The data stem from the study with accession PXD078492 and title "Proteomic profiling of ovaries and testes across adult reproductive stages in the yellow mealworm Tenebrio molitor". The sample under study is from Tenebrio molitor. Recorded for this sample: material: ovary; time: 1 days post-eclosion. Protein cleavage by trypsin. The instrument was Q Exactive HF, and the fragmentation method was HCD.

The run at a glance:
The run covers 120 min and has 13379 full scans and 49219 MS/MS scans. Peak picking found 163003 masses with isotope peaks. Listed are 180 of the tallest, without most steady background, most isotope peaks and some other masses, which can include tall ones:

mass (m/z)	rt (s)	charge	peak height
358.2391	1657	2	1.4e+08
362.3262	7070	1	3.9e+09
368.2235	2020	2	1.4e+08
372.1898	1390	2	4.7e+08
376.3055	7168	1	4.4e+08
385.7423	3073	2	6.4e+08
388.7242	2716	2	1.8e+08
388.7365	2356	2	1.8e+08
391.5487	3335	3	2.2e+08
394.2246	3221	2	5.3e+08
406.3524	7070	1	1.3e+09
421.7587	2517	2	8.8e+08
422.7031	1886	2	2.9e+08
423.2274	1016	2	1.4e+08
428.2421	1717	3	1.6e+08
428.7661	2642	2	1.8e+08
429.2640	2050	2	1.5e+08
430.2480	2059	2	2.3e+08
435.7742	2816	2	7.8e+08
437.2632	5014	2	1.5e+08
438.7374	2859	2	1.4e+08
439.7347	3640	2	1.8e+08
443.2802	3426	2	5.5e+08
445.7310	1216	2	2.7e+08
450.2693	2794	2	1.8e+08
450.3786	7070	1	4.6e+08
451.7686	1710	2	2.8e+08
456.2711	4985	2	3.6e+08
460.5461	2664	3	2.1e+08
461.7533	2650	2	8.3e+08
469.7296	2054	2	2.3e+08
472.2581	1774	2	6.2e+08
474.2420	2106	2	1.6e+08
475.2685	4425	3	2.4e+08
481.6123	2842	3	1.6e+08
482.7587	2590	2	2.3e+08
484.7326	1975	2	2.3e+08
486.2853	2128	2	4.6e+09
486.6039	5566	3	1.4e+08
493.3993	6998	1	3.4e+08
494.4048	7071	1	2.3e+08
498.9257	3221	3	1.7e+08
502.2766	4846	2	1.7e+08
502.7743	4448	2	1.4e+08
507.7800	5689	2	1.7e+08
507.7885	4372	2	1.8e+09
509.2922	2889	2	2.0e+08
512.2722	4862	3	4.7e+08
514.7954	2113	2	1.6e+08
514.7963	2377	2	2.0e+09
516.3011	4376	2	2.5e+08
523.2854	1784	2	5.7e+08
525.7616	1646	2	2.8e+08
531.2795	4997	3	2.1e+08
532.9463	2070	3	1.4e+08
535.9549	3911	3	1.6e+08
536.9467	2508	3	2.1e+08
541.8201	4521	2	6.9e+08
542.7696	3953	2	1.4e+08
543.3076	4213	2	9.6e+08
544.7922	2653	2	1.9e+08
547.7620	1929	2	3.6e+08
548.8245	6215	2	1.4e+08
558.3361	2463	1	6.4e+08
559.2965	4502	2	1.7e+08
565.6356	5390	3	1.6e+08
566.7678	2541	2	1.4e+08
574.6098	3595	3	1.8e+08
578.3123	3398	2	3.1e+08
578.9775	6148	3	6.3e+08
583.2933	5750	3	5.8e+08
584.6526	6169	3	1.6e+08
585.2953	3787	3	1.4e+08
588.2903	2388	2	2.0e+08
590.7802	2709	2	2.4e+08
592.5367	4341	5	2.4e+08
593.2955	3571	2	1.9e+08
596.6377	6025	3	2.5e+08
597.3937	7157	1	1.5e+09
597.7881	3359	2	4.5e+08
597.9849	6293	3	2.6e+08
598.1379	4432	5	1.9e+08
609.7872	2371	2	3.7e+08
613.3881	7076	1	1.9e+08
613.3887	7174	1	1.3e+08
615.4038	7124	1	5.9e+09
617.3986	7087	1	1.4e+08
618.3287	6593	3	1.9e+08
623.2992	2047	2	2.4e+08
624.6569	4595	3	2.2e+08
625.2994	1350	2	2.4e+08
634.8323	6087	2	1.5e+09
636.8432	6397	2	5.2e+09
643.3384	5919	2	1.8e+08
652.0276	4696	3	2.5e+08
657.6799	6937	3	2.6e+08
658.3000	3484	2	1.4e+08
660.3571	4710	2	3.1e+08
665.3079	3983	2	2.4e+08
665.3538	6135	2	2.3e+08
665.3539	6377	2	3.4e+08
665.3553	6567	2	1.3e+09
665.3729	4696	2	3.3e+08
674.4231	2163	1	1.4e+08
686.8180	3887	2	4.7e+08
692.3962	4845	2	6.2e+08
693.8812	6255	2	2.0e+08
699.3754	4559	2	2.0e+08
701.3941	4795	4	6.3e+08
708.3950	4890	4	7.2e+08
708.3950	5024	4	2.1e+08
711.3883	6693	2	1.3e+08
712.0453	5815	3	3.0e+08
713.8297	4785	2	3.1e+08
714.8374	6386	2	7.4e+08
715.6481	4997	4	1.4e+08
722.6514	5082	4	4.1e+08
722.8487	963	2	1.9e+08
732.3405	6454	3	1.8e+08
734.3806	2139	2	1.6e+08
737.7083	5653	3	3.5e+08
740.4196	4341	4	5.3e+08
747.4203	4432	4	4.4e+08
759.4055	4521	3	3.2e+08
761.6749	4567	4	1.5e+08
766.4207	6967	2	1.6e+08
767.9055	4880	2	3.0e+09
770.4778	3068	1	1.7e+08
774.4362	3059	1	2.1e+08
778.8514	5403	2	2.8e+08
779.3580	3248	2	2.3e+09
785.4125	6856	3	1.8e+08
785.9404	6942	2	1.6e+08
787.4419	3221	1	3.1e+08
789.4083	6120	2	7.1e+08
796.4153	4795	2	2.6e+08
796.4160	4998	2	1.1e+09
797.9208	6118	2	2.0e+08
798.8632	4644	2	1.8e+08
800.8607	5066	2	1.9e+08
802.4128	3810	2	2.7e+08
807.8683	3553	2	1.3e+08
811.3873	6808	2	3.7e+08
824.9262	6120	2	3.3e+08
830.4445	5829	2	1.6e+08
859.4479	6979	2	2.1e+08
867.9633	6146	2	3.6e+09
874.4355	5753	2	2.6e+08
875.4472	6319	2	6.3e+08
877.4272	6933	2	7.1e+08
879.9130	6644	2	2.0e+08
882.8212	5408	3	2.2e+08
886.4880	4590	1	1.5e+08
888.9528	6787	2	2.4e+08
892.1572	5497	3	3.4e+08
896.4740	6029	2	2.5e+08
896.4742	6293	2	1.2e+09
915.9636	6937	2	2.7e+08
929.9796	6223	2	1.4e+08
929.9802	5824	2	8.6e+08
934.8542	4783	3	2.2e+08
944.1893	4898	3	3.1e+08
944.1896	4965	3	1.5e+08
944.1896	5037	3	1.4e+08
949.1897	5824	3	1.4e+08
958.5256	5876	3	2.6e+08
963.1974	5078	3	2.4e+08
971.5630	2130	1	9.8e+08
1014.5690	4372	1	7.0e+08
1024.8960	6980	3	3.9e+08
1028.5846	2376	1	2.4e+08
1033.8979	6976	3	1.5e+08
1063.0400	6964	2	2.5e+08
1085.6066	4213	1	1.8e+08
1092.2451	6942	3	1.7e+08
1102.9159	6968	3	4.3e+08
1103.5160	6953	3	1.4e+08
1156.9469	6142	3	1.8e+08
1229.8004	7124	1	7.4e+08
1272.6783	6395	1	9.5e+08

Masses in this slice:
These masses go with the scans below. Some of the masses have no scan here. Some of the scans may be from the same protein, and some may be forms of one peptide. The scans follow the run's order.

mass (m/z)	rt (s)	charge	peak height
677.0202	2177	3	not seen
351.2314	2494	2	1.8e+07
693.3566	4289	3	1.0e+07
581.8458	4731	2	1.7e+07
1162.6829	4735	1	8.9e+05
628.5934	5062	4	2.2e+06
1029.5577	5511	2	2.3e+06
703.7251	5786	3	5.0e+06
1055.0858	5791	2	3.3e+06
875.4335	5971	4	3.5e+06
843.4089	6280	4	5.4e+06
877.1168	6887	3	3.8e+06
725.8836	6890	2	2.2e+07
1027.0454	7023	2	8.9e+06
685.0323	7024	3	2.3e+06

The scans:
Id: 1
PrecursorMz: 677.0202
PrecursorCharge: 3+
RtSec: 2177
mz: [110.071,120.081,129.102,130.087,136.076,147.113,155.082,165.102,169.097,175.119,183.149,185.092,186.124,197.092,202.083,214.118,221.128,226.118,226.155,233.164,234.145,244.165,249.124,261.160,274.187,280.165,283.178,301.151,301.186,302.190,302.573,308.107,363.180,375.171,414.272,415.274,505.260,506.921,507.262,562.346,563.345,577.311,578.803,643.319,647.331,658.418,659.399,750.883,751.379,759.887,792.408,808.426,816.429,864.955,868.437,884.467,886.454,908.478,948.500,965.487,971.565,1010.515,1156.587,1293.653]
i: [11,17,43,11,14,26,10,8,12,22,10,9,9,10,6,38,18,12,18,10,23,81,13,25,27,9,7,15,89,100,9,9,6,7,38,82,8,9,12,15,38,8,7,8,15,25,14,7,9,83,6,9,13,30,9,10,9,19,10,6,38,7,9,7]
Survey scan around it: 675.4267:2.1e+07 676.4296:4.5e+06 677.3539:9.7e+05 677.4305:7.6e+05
Annotation: {"Imm-H": 110.071, "y1-H2O": 129.102, "y1-NH3": 130.087, "y1": 147.113, "a2": 186.124, "b2-NH3": 197.092, "b2": 214.118, "y2": 234.145, "b3": 301.151, "internal PQH": 363.180, "y11^2": 578.803, "y12^2": 647.331, "y14-H2O^2": 750.883, "y14-NH3^2": 751.379, "y14^2": 759.887, "y15^2": 816.429, "y16^2": 864.955, "y8-H2O": 868.437, "y8": 886.454, "y17^2": 908.478, "y18^2": 965.487, "y11": 1156.587, "y12": 1293.653}
First choice: VNSPLPQHGGRPPTEVESK
Match confidence: 99%
Protein: Acetyl-CoA hydrolase (GEV33_013200, A0A8J6H0N2)

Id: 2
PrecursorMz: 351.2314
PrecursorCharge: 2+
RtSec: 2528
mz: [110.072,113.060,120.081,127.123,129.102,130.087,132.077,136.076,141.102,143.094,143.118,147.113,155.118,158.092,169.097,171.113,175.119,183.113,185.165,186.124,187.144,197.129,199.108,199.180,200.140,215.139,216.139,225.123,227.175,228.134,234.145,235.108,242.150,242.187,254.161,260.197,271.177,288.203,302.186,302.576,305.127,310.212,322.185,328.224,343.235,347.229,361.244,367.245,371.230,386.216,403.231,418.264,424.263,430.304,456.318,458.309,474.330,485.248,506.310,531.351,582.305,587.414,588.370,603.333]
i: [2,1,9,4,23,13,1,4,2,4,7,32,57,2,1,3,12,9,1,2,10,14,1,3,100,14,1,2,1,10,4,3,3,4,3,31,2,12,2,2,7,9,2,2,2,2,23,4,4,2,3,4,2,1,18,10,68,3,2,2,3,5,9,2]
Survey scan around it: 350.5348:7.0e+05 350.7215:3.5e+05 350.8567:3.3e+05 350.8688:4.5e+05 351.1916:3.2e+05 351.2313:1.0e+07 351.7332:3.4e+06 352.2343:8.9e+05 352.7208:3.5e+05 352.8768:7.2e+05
Annotation: {"y1-H2O": 129.102, "y1-NH3": 130.087, "a2": 143.118, "y1": 147.113, "b2": 171.113, "internal LT-CO": 187.144, "internal LT-H2O": 197.129, "a3": 200.140, "internal LT": 215.139, "b3": 228.134, "y2-H2O": 242.187, "y2": 260.197, "internal LTL-H2O": 310.212, "internal LTL": 328.224, "y3-H2O": 343.235, "y3": 361.244, "y4-H2O": 456.318, "y4": 474.330, "y5": 531.351}
First choice: GLGLTLK
Match confidence: 95%
Protein: Uncharacterized protein (GEV33_014107, A0A8J6H5W6)

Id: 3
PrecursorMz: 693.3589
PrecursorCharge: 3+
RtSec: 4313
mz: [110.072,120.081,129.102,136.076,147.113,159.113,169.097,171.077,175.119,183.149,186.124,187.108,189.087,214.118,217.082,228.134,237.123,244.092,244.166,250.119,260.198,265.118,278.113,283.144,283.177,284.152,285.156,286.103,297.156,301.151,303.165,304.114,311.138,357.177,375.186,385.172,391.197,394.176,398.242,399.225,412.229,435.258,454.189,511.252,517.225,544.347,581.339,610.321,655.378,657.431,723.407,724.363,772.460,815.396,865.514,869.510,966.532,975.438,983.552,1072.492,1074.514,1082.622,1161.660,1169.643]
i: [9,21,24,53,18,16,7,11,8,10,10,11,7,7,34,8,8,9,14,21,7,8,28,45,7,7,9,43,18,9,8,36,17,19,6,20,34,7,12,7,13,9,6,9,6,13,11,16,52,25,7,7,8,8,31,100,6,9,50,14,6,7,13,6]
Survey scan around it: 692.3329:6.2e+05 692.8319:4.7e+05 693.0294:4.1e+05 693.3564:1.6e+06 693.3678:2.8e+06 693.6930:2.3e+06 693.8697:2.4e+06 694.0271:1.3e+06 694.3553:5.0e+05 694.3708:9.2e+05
Annotation: {"Imm-F": 120.081, "y1-H2O": 129.102, "Imm-Y": 136.076, "y1": 147.113, "y3^2": 187.108, "y2": 244.166, "a2": 283.144, "internal PGK": 283.177, "internal PAQ": 297.156, "b2": 311.138, "b3-H2O": 394.176, "internal FTYV": 511.252, "y11^2": 581.339, "y6": 655.378, "y8": 865.514, "y11": 1161.660}
First choice: YFTYVNEPAQPIPGKEPK
Match confidence: 90%
Protein: Acetyl-CoA hydrolase (GEV33_013200, A0A8J6H0N2)

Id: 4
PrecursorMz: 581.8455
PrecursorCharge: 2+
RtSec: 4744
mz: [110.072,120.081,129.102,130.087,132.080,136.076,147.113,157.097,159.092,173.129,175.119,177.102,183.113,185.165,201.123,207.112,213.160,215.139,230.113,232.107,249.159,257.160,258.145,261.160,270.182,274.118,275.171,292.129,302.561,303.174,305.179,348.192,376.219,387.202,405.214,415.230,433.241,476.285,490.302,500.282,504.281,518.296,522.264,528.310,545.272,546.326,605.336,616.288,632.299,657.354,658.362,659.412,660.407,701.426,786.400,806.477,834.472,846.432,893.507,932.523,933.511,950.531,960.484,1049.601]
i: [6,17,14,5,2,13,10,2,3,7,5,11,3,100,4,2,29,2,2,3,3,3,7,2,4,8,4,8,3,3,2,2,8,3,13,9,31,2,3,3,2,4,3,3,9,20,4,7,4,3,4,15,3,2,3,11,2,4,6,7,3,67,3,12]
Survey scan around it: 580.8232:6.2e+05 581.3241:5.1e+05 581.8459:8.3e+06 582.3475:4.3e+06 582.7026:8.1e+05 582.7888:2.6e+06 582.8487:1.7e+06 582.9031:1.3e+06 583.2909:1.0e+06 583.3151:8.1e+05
Annotation: {"Imm-F": 120.081, "y1-H2O": 129.102, "y1-NH3": 130.087, "y1": 147.113, "internal VG": 157.097, "a2": 185.165, "b2": 213.160, "internal TQ": 230.113, "y2-H2O": 257.160, "y2-NH3": 258.145, "internal FL": 261.160, "b3": 270.182, "internal GSF-H2O": 274.118, "y2": 275.171, "internal GSF": 292.129, "internal SFL": 348.192, "y3": 376.219, "internal GSFL": 405.214, "y4-H2O": 415.230, "y4": 433.241, "a5": 476.285, "b5": 504.281, "y5-H2O": 528.310, "y5": 546.326, "y6": 659.412, "y7": 806.477, "y8": 893.507, "y9-H2O": 932.523, "y9-NH3": 933.511, "y9": 950.531, "y10": 1049.601}
First choice: IVGSFLIGTQK
Match confidence: 99%
Protein: Acetyl-CoA hydrolase (GEV33_013200, A0A8J6H0N2)

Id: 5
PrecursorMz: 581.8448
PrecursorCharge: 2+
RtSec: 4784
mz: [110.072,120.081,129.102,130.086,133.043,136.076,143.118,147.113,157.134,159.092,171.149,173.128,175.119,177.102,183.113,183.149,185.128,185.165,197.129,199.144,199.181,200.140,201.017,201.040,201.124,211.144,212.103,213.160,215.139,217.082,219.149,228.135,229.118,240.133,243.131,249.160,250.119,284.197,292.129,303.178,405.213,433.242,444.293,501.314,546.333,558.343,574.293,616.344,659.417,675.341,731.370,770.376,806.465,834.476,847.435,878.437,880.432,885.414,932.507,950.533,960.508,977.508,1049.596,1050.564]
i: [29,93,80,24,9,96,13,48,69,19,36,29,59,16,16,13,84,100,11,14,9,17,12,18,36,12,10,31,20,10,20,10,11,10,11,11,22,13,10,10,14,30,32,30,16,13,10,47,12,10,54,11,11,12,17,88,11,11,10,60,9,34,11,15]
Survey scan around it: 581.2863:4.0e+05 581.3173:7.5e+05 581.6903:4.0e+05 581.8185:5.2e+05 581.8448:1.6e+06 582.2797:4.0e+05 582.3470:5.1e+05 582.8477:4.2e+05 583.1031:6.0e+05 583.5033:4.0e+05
Same precursor as scan 4. Recurring here: that scan's b2, y1, y4, y5, y6, y7, y9 and y10.
Annotation: {"Imm-F": 120.081, "y1-H2O": 129.102, "y1-NH3": 130.086, "y1": 147.113, "a2": 185.165, "b2": 213.160, "internal LIG": 284.197, "internal GSF": 292.129, "internal GSFL": 405.213, "y4": 433.242, "y5": 546.333, "y6": 659.417, "y7": 806.465, "y9-H2O": 932.507, "y9": 950.533, "y10": 1049.596}
First choice: IVGSFLIGTQK
Match confidence: 99%
Protein: Acetyl-CoA hydrolase (GEV33_013200, A0A8J6H0N2)

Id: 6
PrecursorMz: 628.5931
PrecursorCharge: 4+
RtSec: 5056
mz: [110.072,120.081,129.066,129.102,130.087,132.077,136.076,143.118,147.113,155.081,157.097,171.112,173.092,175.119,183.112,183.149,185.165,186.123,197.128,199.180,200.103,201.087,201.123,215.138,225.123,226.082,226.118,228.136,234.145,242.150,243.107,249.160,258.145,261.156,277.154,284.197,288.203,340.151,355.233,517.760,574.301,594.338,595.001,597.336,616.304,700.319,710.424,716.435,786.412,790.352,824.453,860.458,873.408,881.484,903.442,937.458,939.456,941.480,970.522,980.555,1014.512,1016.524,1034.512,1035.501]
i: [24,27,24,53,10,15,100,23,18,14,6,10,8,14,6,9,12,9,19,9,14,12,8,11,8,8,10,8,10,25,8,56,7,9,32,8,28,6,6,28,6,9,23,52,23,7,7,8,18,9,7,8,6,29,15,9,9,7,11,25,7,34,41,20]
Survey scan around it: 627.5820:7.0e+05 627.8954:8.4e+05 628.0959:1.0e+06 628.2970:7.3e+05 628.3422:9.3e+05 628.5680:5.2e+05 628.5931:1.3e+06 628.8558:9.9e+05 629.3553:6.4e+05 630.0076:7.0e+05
Annotation: {"b2": 129.066, "y1-H2O": 129.102, "y1-NH3": 130.087, "y1": 147.113, "y3-H2O^2": 173.092, "b3": 200.103, "y2": 234.145, "y10^2": 517.760, "y11^2": 574.301, "y9": 937.458, "y10": 1034.512}
First choice: GAAEGLDGLGKPIIALPSSTNKGESK as its M+1 isotope
Match confidence: 90%
Protein: Acetyl-CoA hydrolase (GEV33_013200, A0A8J6H0N2)

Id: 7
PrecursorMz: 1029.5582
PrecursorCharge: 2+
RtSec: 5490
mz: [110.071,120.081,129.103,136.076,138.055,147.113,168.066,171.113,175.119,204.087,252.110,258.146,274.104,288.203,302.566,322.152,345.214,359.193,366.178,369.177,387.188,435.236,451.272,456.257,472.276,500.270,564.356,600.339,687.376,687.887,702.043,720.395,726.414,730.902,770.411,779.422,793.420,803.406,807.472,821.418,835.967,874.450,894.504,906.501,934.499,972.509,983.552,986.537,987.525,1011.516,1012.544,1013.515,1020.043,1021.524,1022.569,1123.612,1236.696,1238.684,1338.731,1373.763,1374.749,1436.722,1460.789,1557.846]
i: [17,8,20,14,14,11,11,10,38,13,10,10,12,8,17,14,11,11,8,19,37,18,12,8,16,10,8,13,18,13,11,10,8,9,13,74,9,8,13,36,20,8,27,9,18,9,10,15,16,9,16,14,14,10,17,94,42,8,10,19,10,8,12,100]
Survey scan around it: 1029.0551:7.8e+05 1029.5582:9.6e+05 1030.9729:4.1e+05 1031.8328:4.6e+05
Annotation: no assignments
First choice: unidentified

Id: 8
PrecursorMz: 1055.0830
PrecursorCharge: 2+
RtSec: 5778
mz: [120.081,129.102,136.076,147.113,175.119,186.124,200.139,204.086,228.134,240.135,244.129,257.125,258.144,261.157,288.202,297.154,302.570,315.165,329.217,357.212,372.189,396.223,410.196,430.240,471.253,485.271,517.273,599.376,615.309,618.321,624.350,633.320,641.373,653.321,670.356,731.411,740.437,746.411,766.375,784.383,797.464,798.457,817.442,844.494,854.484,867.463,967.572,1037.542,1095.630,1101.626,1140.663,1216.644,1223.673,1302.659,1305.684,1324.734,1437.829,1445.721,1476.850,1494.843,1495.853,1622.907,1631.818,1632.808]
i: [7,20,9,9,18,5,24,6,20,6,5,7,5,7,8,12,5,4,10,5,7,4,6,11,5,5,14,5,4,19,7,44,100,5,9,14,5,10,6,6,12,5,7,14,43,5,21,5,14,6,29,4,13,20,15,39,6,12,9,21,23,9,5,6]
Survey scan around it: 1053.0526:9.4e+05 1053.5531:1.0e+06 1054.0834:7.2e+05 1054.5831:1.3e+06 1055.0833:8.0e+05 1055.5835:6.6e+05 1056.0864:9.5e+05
Annotation: {"y1-H2O": 129.102, "y1": 147.113, "y2-NH3": 244.129, "y2": 261.157, "y6-H2O": 615.309, "y6": 633.320, "y7": 746.411, "b9-H2O": 766.375, "b9": 784.383, "y8": 817.442, "y11": 1140.663, "b16": 1476.850}
First choice: GAAEGLDGLGKPIIALPSSTNK
Match confidence: 90%
Protein: Acetyl-CoA hydrolase (GEV33_013200, A0A8J6H0N2)

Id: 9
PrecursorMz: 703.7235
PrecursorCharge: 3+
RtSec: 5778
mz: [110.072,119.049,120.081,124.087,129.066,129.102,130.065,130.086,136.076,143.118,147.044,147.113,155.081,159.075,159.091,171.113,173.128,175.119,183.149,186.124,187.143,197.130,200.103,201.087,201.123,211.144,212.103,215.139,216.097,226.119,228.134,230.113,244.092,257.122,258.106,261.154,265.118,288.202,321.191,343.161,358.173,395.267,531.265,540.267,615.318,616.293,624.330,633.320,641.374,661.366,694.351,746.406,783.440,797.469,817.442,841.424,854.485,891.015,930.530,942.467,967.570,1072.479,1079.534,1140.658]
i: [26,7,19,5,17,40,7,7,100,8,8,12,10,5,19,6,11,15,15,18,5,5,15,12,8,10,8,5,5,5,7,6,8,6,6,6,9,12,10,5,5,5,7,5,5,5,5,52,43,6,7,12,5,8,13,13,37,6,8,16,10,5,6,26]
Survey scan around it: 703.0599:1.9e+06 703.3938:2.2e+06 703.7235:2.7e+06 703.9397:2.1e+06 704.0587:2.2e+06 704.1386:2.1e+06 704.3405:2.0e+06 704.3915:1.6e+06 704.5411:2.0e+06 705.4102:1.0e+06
Same neutral mass as scan 8, in a different charge state and at about the same time. Recurring here: that scan's y1, y2, y6, y7, y8 and y11.
Annotation: {"b2": 129.066, "y1-H2O": 129.102, "y1-NH3": 130.086, "y1": 147.113, "b3": 200.103, "internal GLG": 228.134, "internal AEG": 258.106, "y2": 261.154, "internal GLDG": 343.161, "internal PIIA": 395.267, "y6-H2O": 615.318, "y6-NH3": 616.293, "y6": 633.320, "y7": 746.406, "y8": 817.442, "y18^2": 891.015, "y9": 930.530, "y11": 1140.658}
First choice: GAAEGLDGLGKPIIALPSSTNK
Match confidence: 90%
Protein: Acetyl-CoA hydrolase (GEV33_013200, A0A8J6H0N2)

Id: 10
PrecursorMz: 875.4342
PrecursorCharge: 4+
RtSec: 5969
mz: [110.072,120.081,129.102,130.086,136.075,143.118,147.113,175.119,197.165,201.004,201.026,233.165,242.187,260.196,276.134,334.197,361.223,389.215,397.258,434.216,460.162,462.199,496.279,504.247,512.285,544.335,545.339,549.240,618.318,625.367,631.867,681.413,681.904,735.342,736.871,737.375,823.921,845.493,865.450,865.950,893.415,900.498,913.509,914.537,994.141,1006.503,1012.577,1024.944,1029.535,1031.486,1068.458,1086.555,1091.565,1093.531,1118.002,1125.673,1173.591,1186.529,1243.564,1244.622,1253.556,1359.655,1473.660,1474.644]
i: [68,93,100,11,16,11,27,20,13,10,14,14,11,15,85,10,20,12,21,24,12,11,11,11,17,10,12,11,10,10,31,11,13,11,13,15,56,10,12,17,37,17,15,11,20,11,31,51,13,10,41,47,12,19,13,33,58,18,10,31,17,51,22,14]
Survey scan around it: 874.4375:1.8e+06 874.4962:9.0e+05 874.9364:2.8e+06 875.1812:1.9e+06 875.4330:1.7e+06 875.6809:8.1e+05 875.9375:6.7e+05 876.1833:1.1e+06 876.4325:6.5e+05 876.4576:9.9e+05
Annotation: {"Imm-H": 110.072, "Imm-F": 120.081, "Imm-Y": 136.075, "y1": 175.119, "b2": 242.187, "internal FQ": 276.134, "y3": 434.216, "internal PDIAV": 496.279, "y4": 549.240, "b11^2": 631.867, "b12^2": 681.413, "y6": 735.342, "y8": 893.415, "b8": 913.509, "y27^3": 994.141, "y9": 1006.503, "b9": 1012.577, "y18^2": 1024.944, "y19^2": 1068.458, "y10": 1093.531, "y20^2": 1118.002, "b10": 1125.673, "y21^2": 1186.529, "y11": 1253.556, "y13": 1473.660}
First choice: KIFQPDIAVIHVSPPDEHGYC[Carbamidomethyl]SLGTSVDC[Carbamidomethyl]VR as its M+2 isotope
Match confidence: 99%
Protein: Acetyl-CoA hydrolase (GEV33_013200, A0A8J6H0N2)

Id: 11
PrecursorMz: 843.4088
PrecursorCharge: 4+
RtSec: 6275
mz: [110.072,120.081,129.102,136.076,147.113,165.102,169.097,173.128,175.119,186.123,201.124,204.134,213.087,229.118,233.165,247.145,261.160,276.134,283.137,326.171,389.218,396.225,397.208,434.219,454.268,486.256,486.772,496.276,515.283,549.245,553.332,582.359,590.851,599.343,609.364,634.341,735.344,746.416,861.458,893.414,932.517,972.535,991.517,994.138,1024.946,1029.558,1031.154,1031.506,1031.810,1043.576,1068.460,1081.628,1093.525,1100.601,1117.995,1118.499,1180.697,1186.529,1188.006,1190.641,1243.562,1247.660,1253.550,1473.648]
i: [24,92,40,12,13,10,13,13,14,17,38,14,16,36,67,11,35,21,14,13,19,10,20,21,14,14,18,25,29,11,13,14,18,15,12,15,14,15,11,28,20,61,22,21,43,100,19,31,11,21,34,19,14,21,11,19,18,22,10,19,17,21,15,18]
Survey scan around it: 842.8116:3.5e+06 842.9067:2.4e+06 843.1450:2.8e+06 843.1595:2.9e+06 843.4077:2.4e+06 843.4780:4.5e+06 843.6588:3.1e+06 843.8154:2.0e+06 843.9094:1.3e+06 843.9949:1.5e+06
Annotation: {"Imm-H": 110.072, "Imm-F": 120.081, "Imm-Y": 136.076, "y1": 175.119, "a2": 233.165, "b2": 261.160, "internal PDI": 326.171, "b3": 389.218, "internal PDIA": 397.208, "y3": 434.219, "internal PDIAV": 496.276, "y4": 549.245, "internal PDIAVI": 609.364, "y6": 735.344, "y8": 893.414, "y27^3": 994.138, "y18^2": 1024.946, "y19^2": 1068.460, "y10": 1093.525, "y20^2": 1117.995, "y20^2 isotope": 1118.499, "y21^2": 1186.529, "y11": 1253.550, "y13": 1473.648}
First choice: IFQPDIAVIHVSPPDEHGYC[Carbamidomethyl]SLGTSVDC[Carbamidomethyl]VR as its M+2 isotope
Match confidence: 90%
Protein: Acetyl-CoA hydrolase (GEV33_013200, A0A8J6H0N2)

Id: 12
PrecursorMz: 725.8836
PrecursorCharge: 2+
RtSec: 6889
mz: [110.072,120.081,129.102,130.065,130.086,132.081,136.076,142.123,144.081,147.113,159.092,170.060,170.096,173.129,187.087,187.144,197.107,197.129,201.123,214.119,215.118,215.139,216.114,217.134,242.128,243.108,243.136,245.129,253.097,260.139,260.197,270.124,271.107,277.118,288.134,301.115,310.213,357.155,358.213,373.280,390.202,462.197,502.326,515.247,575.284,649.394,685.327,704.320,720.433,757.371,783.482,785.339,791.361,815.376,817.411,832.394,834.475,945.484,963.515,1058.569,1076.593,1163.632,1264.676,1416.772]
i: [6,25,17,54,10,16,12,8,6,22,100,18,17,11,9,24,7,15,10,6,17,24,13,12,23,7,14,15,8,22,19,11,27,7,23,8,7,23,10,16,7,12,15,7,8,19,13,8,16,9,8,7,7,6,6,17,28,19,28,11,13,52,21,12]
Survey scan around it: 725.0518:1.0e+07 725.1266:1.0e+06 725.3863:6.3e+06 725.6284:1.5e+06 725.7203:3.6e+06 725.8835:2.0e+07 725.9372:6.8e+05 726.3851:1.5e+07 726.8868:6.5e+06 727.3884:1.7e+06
Annotation: {"Imm-F": 120.081, "y1-H2O": 129.102, "y1-NH3": 130.086, "y1": 147.113, "Imm-W": 159.092, "internal SL-CO": 173.129, "internal SL": 201.123, "internal LE-CO": 215.139, "internal LE": 243.136, "a2": 260.139, "y2": 260.197, "b2-H2O": 270.124, "internal FE": 277.118, "b2": 288.134, "b3-H2O": 357.155, "y3": 373.280, "internal FEI": 390.202, "internal ENAF": 462.197, "y4": 502.326, "y5": 649.394, "y6": 720.433, "b7-NH3": 785.339, "y7": 834.475, "y8": 963.515, "y9": 1076.593, "y10": 1163.632, "y11": 1264.676}
First choice: WTSLENAFEILK
Match confidence: 99%
Protein: Acetyl-CoA hydrolase (GEV33_013200, A0A8J6H0N2)

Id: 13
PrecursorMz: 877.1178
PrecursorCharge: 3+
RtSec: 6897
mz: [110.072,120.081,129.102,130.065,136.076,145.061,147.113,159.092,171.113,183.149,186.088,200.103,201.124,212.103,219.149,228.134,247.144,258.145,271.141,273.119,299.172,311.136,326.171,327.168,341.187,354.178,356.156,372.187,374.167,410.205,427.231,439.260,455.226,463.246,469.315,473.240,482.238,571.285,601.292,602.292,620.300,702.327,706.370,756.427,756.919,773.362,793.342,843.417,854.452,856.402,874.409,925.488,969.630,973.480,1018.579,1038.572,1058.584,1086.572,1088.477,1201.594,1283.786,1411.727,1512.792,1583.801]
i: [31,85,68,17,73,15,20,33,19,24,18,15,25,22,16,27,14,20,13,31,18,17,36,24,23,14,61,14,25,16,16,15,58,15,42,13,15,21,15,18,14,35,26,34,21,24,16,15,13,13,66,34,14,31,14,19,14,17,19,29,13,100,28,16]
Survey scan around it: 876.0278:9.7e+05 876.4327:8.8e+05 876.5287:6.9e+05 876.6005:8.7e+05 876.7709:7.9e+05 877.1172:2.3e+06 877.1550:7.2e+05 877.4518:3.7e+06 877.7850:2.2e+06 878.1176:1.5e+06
Annotation: {"Imm-H": 110.072, "Imm-F": 120.081, "y1-H2O": 129.102, "b2": 145.061, "y1": 147.113, "internal GQ": 186.088, "internal GAA": 200.103, "internal TV": 201.124, "internal VF-CO": 219.149, "internal VQ": 228.134, "internal VF": 247.144, "internal GAAA": 271.141, "b3": 273.119, "internal PID": 326.171, "y3": 341.187, "b4-H2O": 356.156, "b4": 374.167, "b5-H2O": 455.226, "b5": 473.240, "y5": 571.285, "y11^2": 601.292, "b6-H2O": 602.292, "b6": 620.300, "y6": 702.327, "y13^2": 706.370, "y7": 773.362, "y17-H2O^2": 854.452, "y8-H2O": 856.402, "y8": 874.409, "y9": 973.480, "y10": 1086.572, "y11": 1201.594, "y13": 1411.727, "y14": 1512.792, "y15": 1583.801}
First choice: SGQTVFVQGAAATPIDLVTAMTEHGK
Match confidence: 99%
Protein: Acetyl-CoA hydrolase (GEV33_013200, A0A8J6H0N2)

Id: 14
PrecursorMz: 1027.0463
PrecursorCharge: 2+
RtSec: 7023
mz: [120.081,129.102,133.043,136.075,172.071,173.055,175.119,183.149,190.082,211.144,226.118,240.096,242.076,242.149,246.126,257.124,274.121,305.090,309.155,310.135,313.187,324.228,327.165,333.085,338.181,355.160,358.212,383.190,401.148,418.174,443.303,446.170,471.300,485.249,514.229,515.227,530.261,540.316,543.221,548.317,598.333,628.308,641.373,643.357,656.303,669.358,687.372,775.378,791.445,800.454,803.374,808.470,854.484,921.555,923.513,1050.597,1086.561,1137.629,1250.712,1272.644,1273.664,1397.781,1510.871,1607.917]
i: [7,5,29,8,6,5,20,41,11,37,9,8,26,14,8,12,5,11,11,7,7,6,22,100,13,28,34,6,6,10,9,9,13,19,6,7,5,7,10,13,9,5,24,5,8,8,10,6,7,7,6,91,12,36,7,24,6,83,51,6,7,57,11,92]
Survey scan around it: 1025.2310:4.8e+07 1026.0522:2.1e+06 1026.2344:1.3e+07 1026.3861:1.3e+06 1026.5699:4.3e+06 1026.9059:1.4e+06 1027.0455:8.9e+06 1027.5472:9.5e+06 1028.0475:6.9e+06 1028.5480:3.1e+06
Annotation: {"Imm-F": 120.081, "Imm-C(cam)": 133.043, "Imm-Y": 136.075, "b2": 173.055, "y1": 175.119, "internal LP-CO": 183.149, "internal LP": 211.144, "internal C[Carbamidomethyl]L-CO": 246.126, "internal C[Carbamidomethyl]L": 274.121, "a3": 305.090, "internal LPI": 324.228, "b3": 333.085, "y2": 338.181, "internal PIF": 358.212, "a4": 418.174, "b4": 446.170, "y3": 485.249, "a5": 515.227, "b5": 543.221, "y4": 598.333, "a6": 628.308, "b6": 656.303, "internal PIFLSE": 687.372, "a7": 775.378, "y6-NH3": 791.445, "b7": 803.374, "y6": 808.470, "y7": 921.555, "y8": 1050.597, "y9": 1137.629, "y10": 1250.712, "y11": 1397.781, "y12": 1510.871, "y13": 1607.917}
First choice: GDC[Carbamidomethyl]LPIFLSEIPLLFYR
Match confidence: 99%
Protein: Acetyl-CoA hydrolase (GEV33_013200, A0A8J6H0N2)

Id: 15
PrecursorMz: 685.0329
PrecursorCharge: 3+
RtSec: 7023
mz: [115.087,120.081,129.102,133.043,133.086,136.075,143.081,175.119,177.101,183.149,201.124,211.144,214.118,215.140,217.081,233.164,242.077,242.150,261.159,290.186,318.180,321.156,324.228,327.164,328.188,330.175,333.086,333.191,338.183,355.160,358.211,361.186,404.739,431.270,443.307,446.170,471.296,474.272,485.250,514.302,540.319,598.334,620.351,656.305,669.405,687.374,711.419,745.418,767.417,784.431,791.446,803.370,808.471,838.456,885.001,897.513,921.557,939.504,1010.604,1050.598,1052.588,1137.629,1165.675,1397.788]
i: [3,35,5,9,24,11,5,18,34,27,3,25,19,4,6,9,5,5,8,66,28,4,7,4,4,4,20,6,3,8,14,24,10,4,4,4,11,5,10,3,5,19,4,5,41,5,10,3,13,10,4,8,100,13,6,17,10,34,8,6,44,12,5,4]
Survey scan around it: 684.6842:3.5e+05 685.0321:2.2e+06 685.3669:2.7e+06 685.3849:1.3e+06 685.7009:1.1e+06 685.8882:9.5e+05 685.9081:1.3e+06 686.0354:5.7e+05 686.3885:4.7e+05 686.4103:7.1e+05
Same neutral mass as scan 14, in a different charge state and at about the same time. Shared peaks include that scan's y2, y3, y4, y6, y7, y8, y9 and y11.
Annotation: {"Imm-F": 120.081, "Imm-C(cam)": 133.043, "Imm-Y": 136.075, "y1": 175.119, "y2-NH3": 321.156, "internal LPI": 324.228, "b3": 333.086, "y2": 338.183, "internal PIF": 358.211, "y6^2": 404.739, "b4": 446.170, "internal LPIF": 471.296, "y3": 485.250, "y4": 598.334, "b6": 656.305, "internal PIFLSE": 687.374, "y5": 711.419, "y6-NH3": 791.446, "b7": 803.370, "y6": 808.471, "y7": 921.557, "y8": 1050.598, "y9": 1137.629, "y11": 1397.788}
First choice: GDC[Carbamidomethyl]LPIFLSEIPLLFYR
Match confidence: 99%
Protein: Acetyl-CoA hydrolase (GEV33_013200, A0A8J6H0N2)

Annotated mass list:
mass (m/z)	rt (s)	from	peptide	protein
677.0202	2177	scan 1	VNSPLPQHGGRPPTEVESK	Acetyl-CoA hydrolase (A0A8J6H0N2)
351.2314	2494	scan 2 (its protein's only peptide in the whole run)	GLGLTLK	Uncharacterized protein (A0A8J6H5W6) (rests on one peptide)
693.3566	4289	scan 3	YFTYVNEPAQPIPGKEPK	Acetyl-CoA hydrolase (A0A8J6H0N2)
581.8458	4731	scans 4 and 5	IVGSFLIGTQK	Acetyl-CoA hydrolase (A0A8J6H0N2)
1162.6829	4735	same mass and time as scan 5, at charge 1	IVGSFLIGTQK	Acetyl-CoA hydrolase (A0A8J6H0N2)
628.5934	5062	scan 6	GAAEGLDGLGKPIIALPSSTNKGESK as its M+1 isotope	Acetyl-CoA hydrolase (A0A8J6H0N2)
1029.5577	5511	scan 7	no label	-
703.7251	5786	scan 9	GAAEGLDGLGKPIIALPSSTNK	Acetyl-CoA hydrolase (A0A8J6H0N2)
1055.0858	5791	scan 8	GAAEGLDGLGKPIIALPSSTNK	Acetyl-CoA hydrolase (A0A8J6H0N2)
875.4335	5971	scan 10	KIFQPDIAVIHVSPPDEHGYC[Carbamidomethyl]SLGTSVDC[Carbamidomethyl]VR as its M+2 isotope	Acetyl-CoA hydrolase (A0A8J6H0N2)
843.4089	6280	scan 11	IFQPDIAVIHVSPPDEHGYC[Carbamidomethyl]SLGTSVDC[Carbamidomethyl]VR as its M+2 isotope	Acetyl-CoA hydrolase (A0A8J6H0N2)
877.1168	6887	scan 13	SGQTVFVQGAAATPIDLVTAMTEHGK	Acetyl-CoA hydrolase (A0A8J6H0N2)
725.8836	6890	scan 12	WTSLENAFEILK	Acetyl-CoA hydrolase (A0A8J6H0N2)
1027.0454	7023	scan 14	GDC[Carbamidomethyl]LPIFLSEIPLLFYR	Acetyl-CoA hydrolase (A0A8J6H0N2)
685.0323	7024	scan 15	GDC[Carbamidomethyl]LPIFLSEIPLLFYR	Acetyl-CoA hydrolase (A0A8J6H0N2)

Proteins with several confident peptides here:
- Scans 1, 3, 4, 5, 6, 8, 9, 10, 11, 12, 13, 14 and 15: 10 peptides of Acetyl-CoA hydrolase (GEV33_013200, A0A8J6H0N2). These scans cover residues 525-580, 629-676, 776-794, 863-873 and 940-965 of its 1033 residues.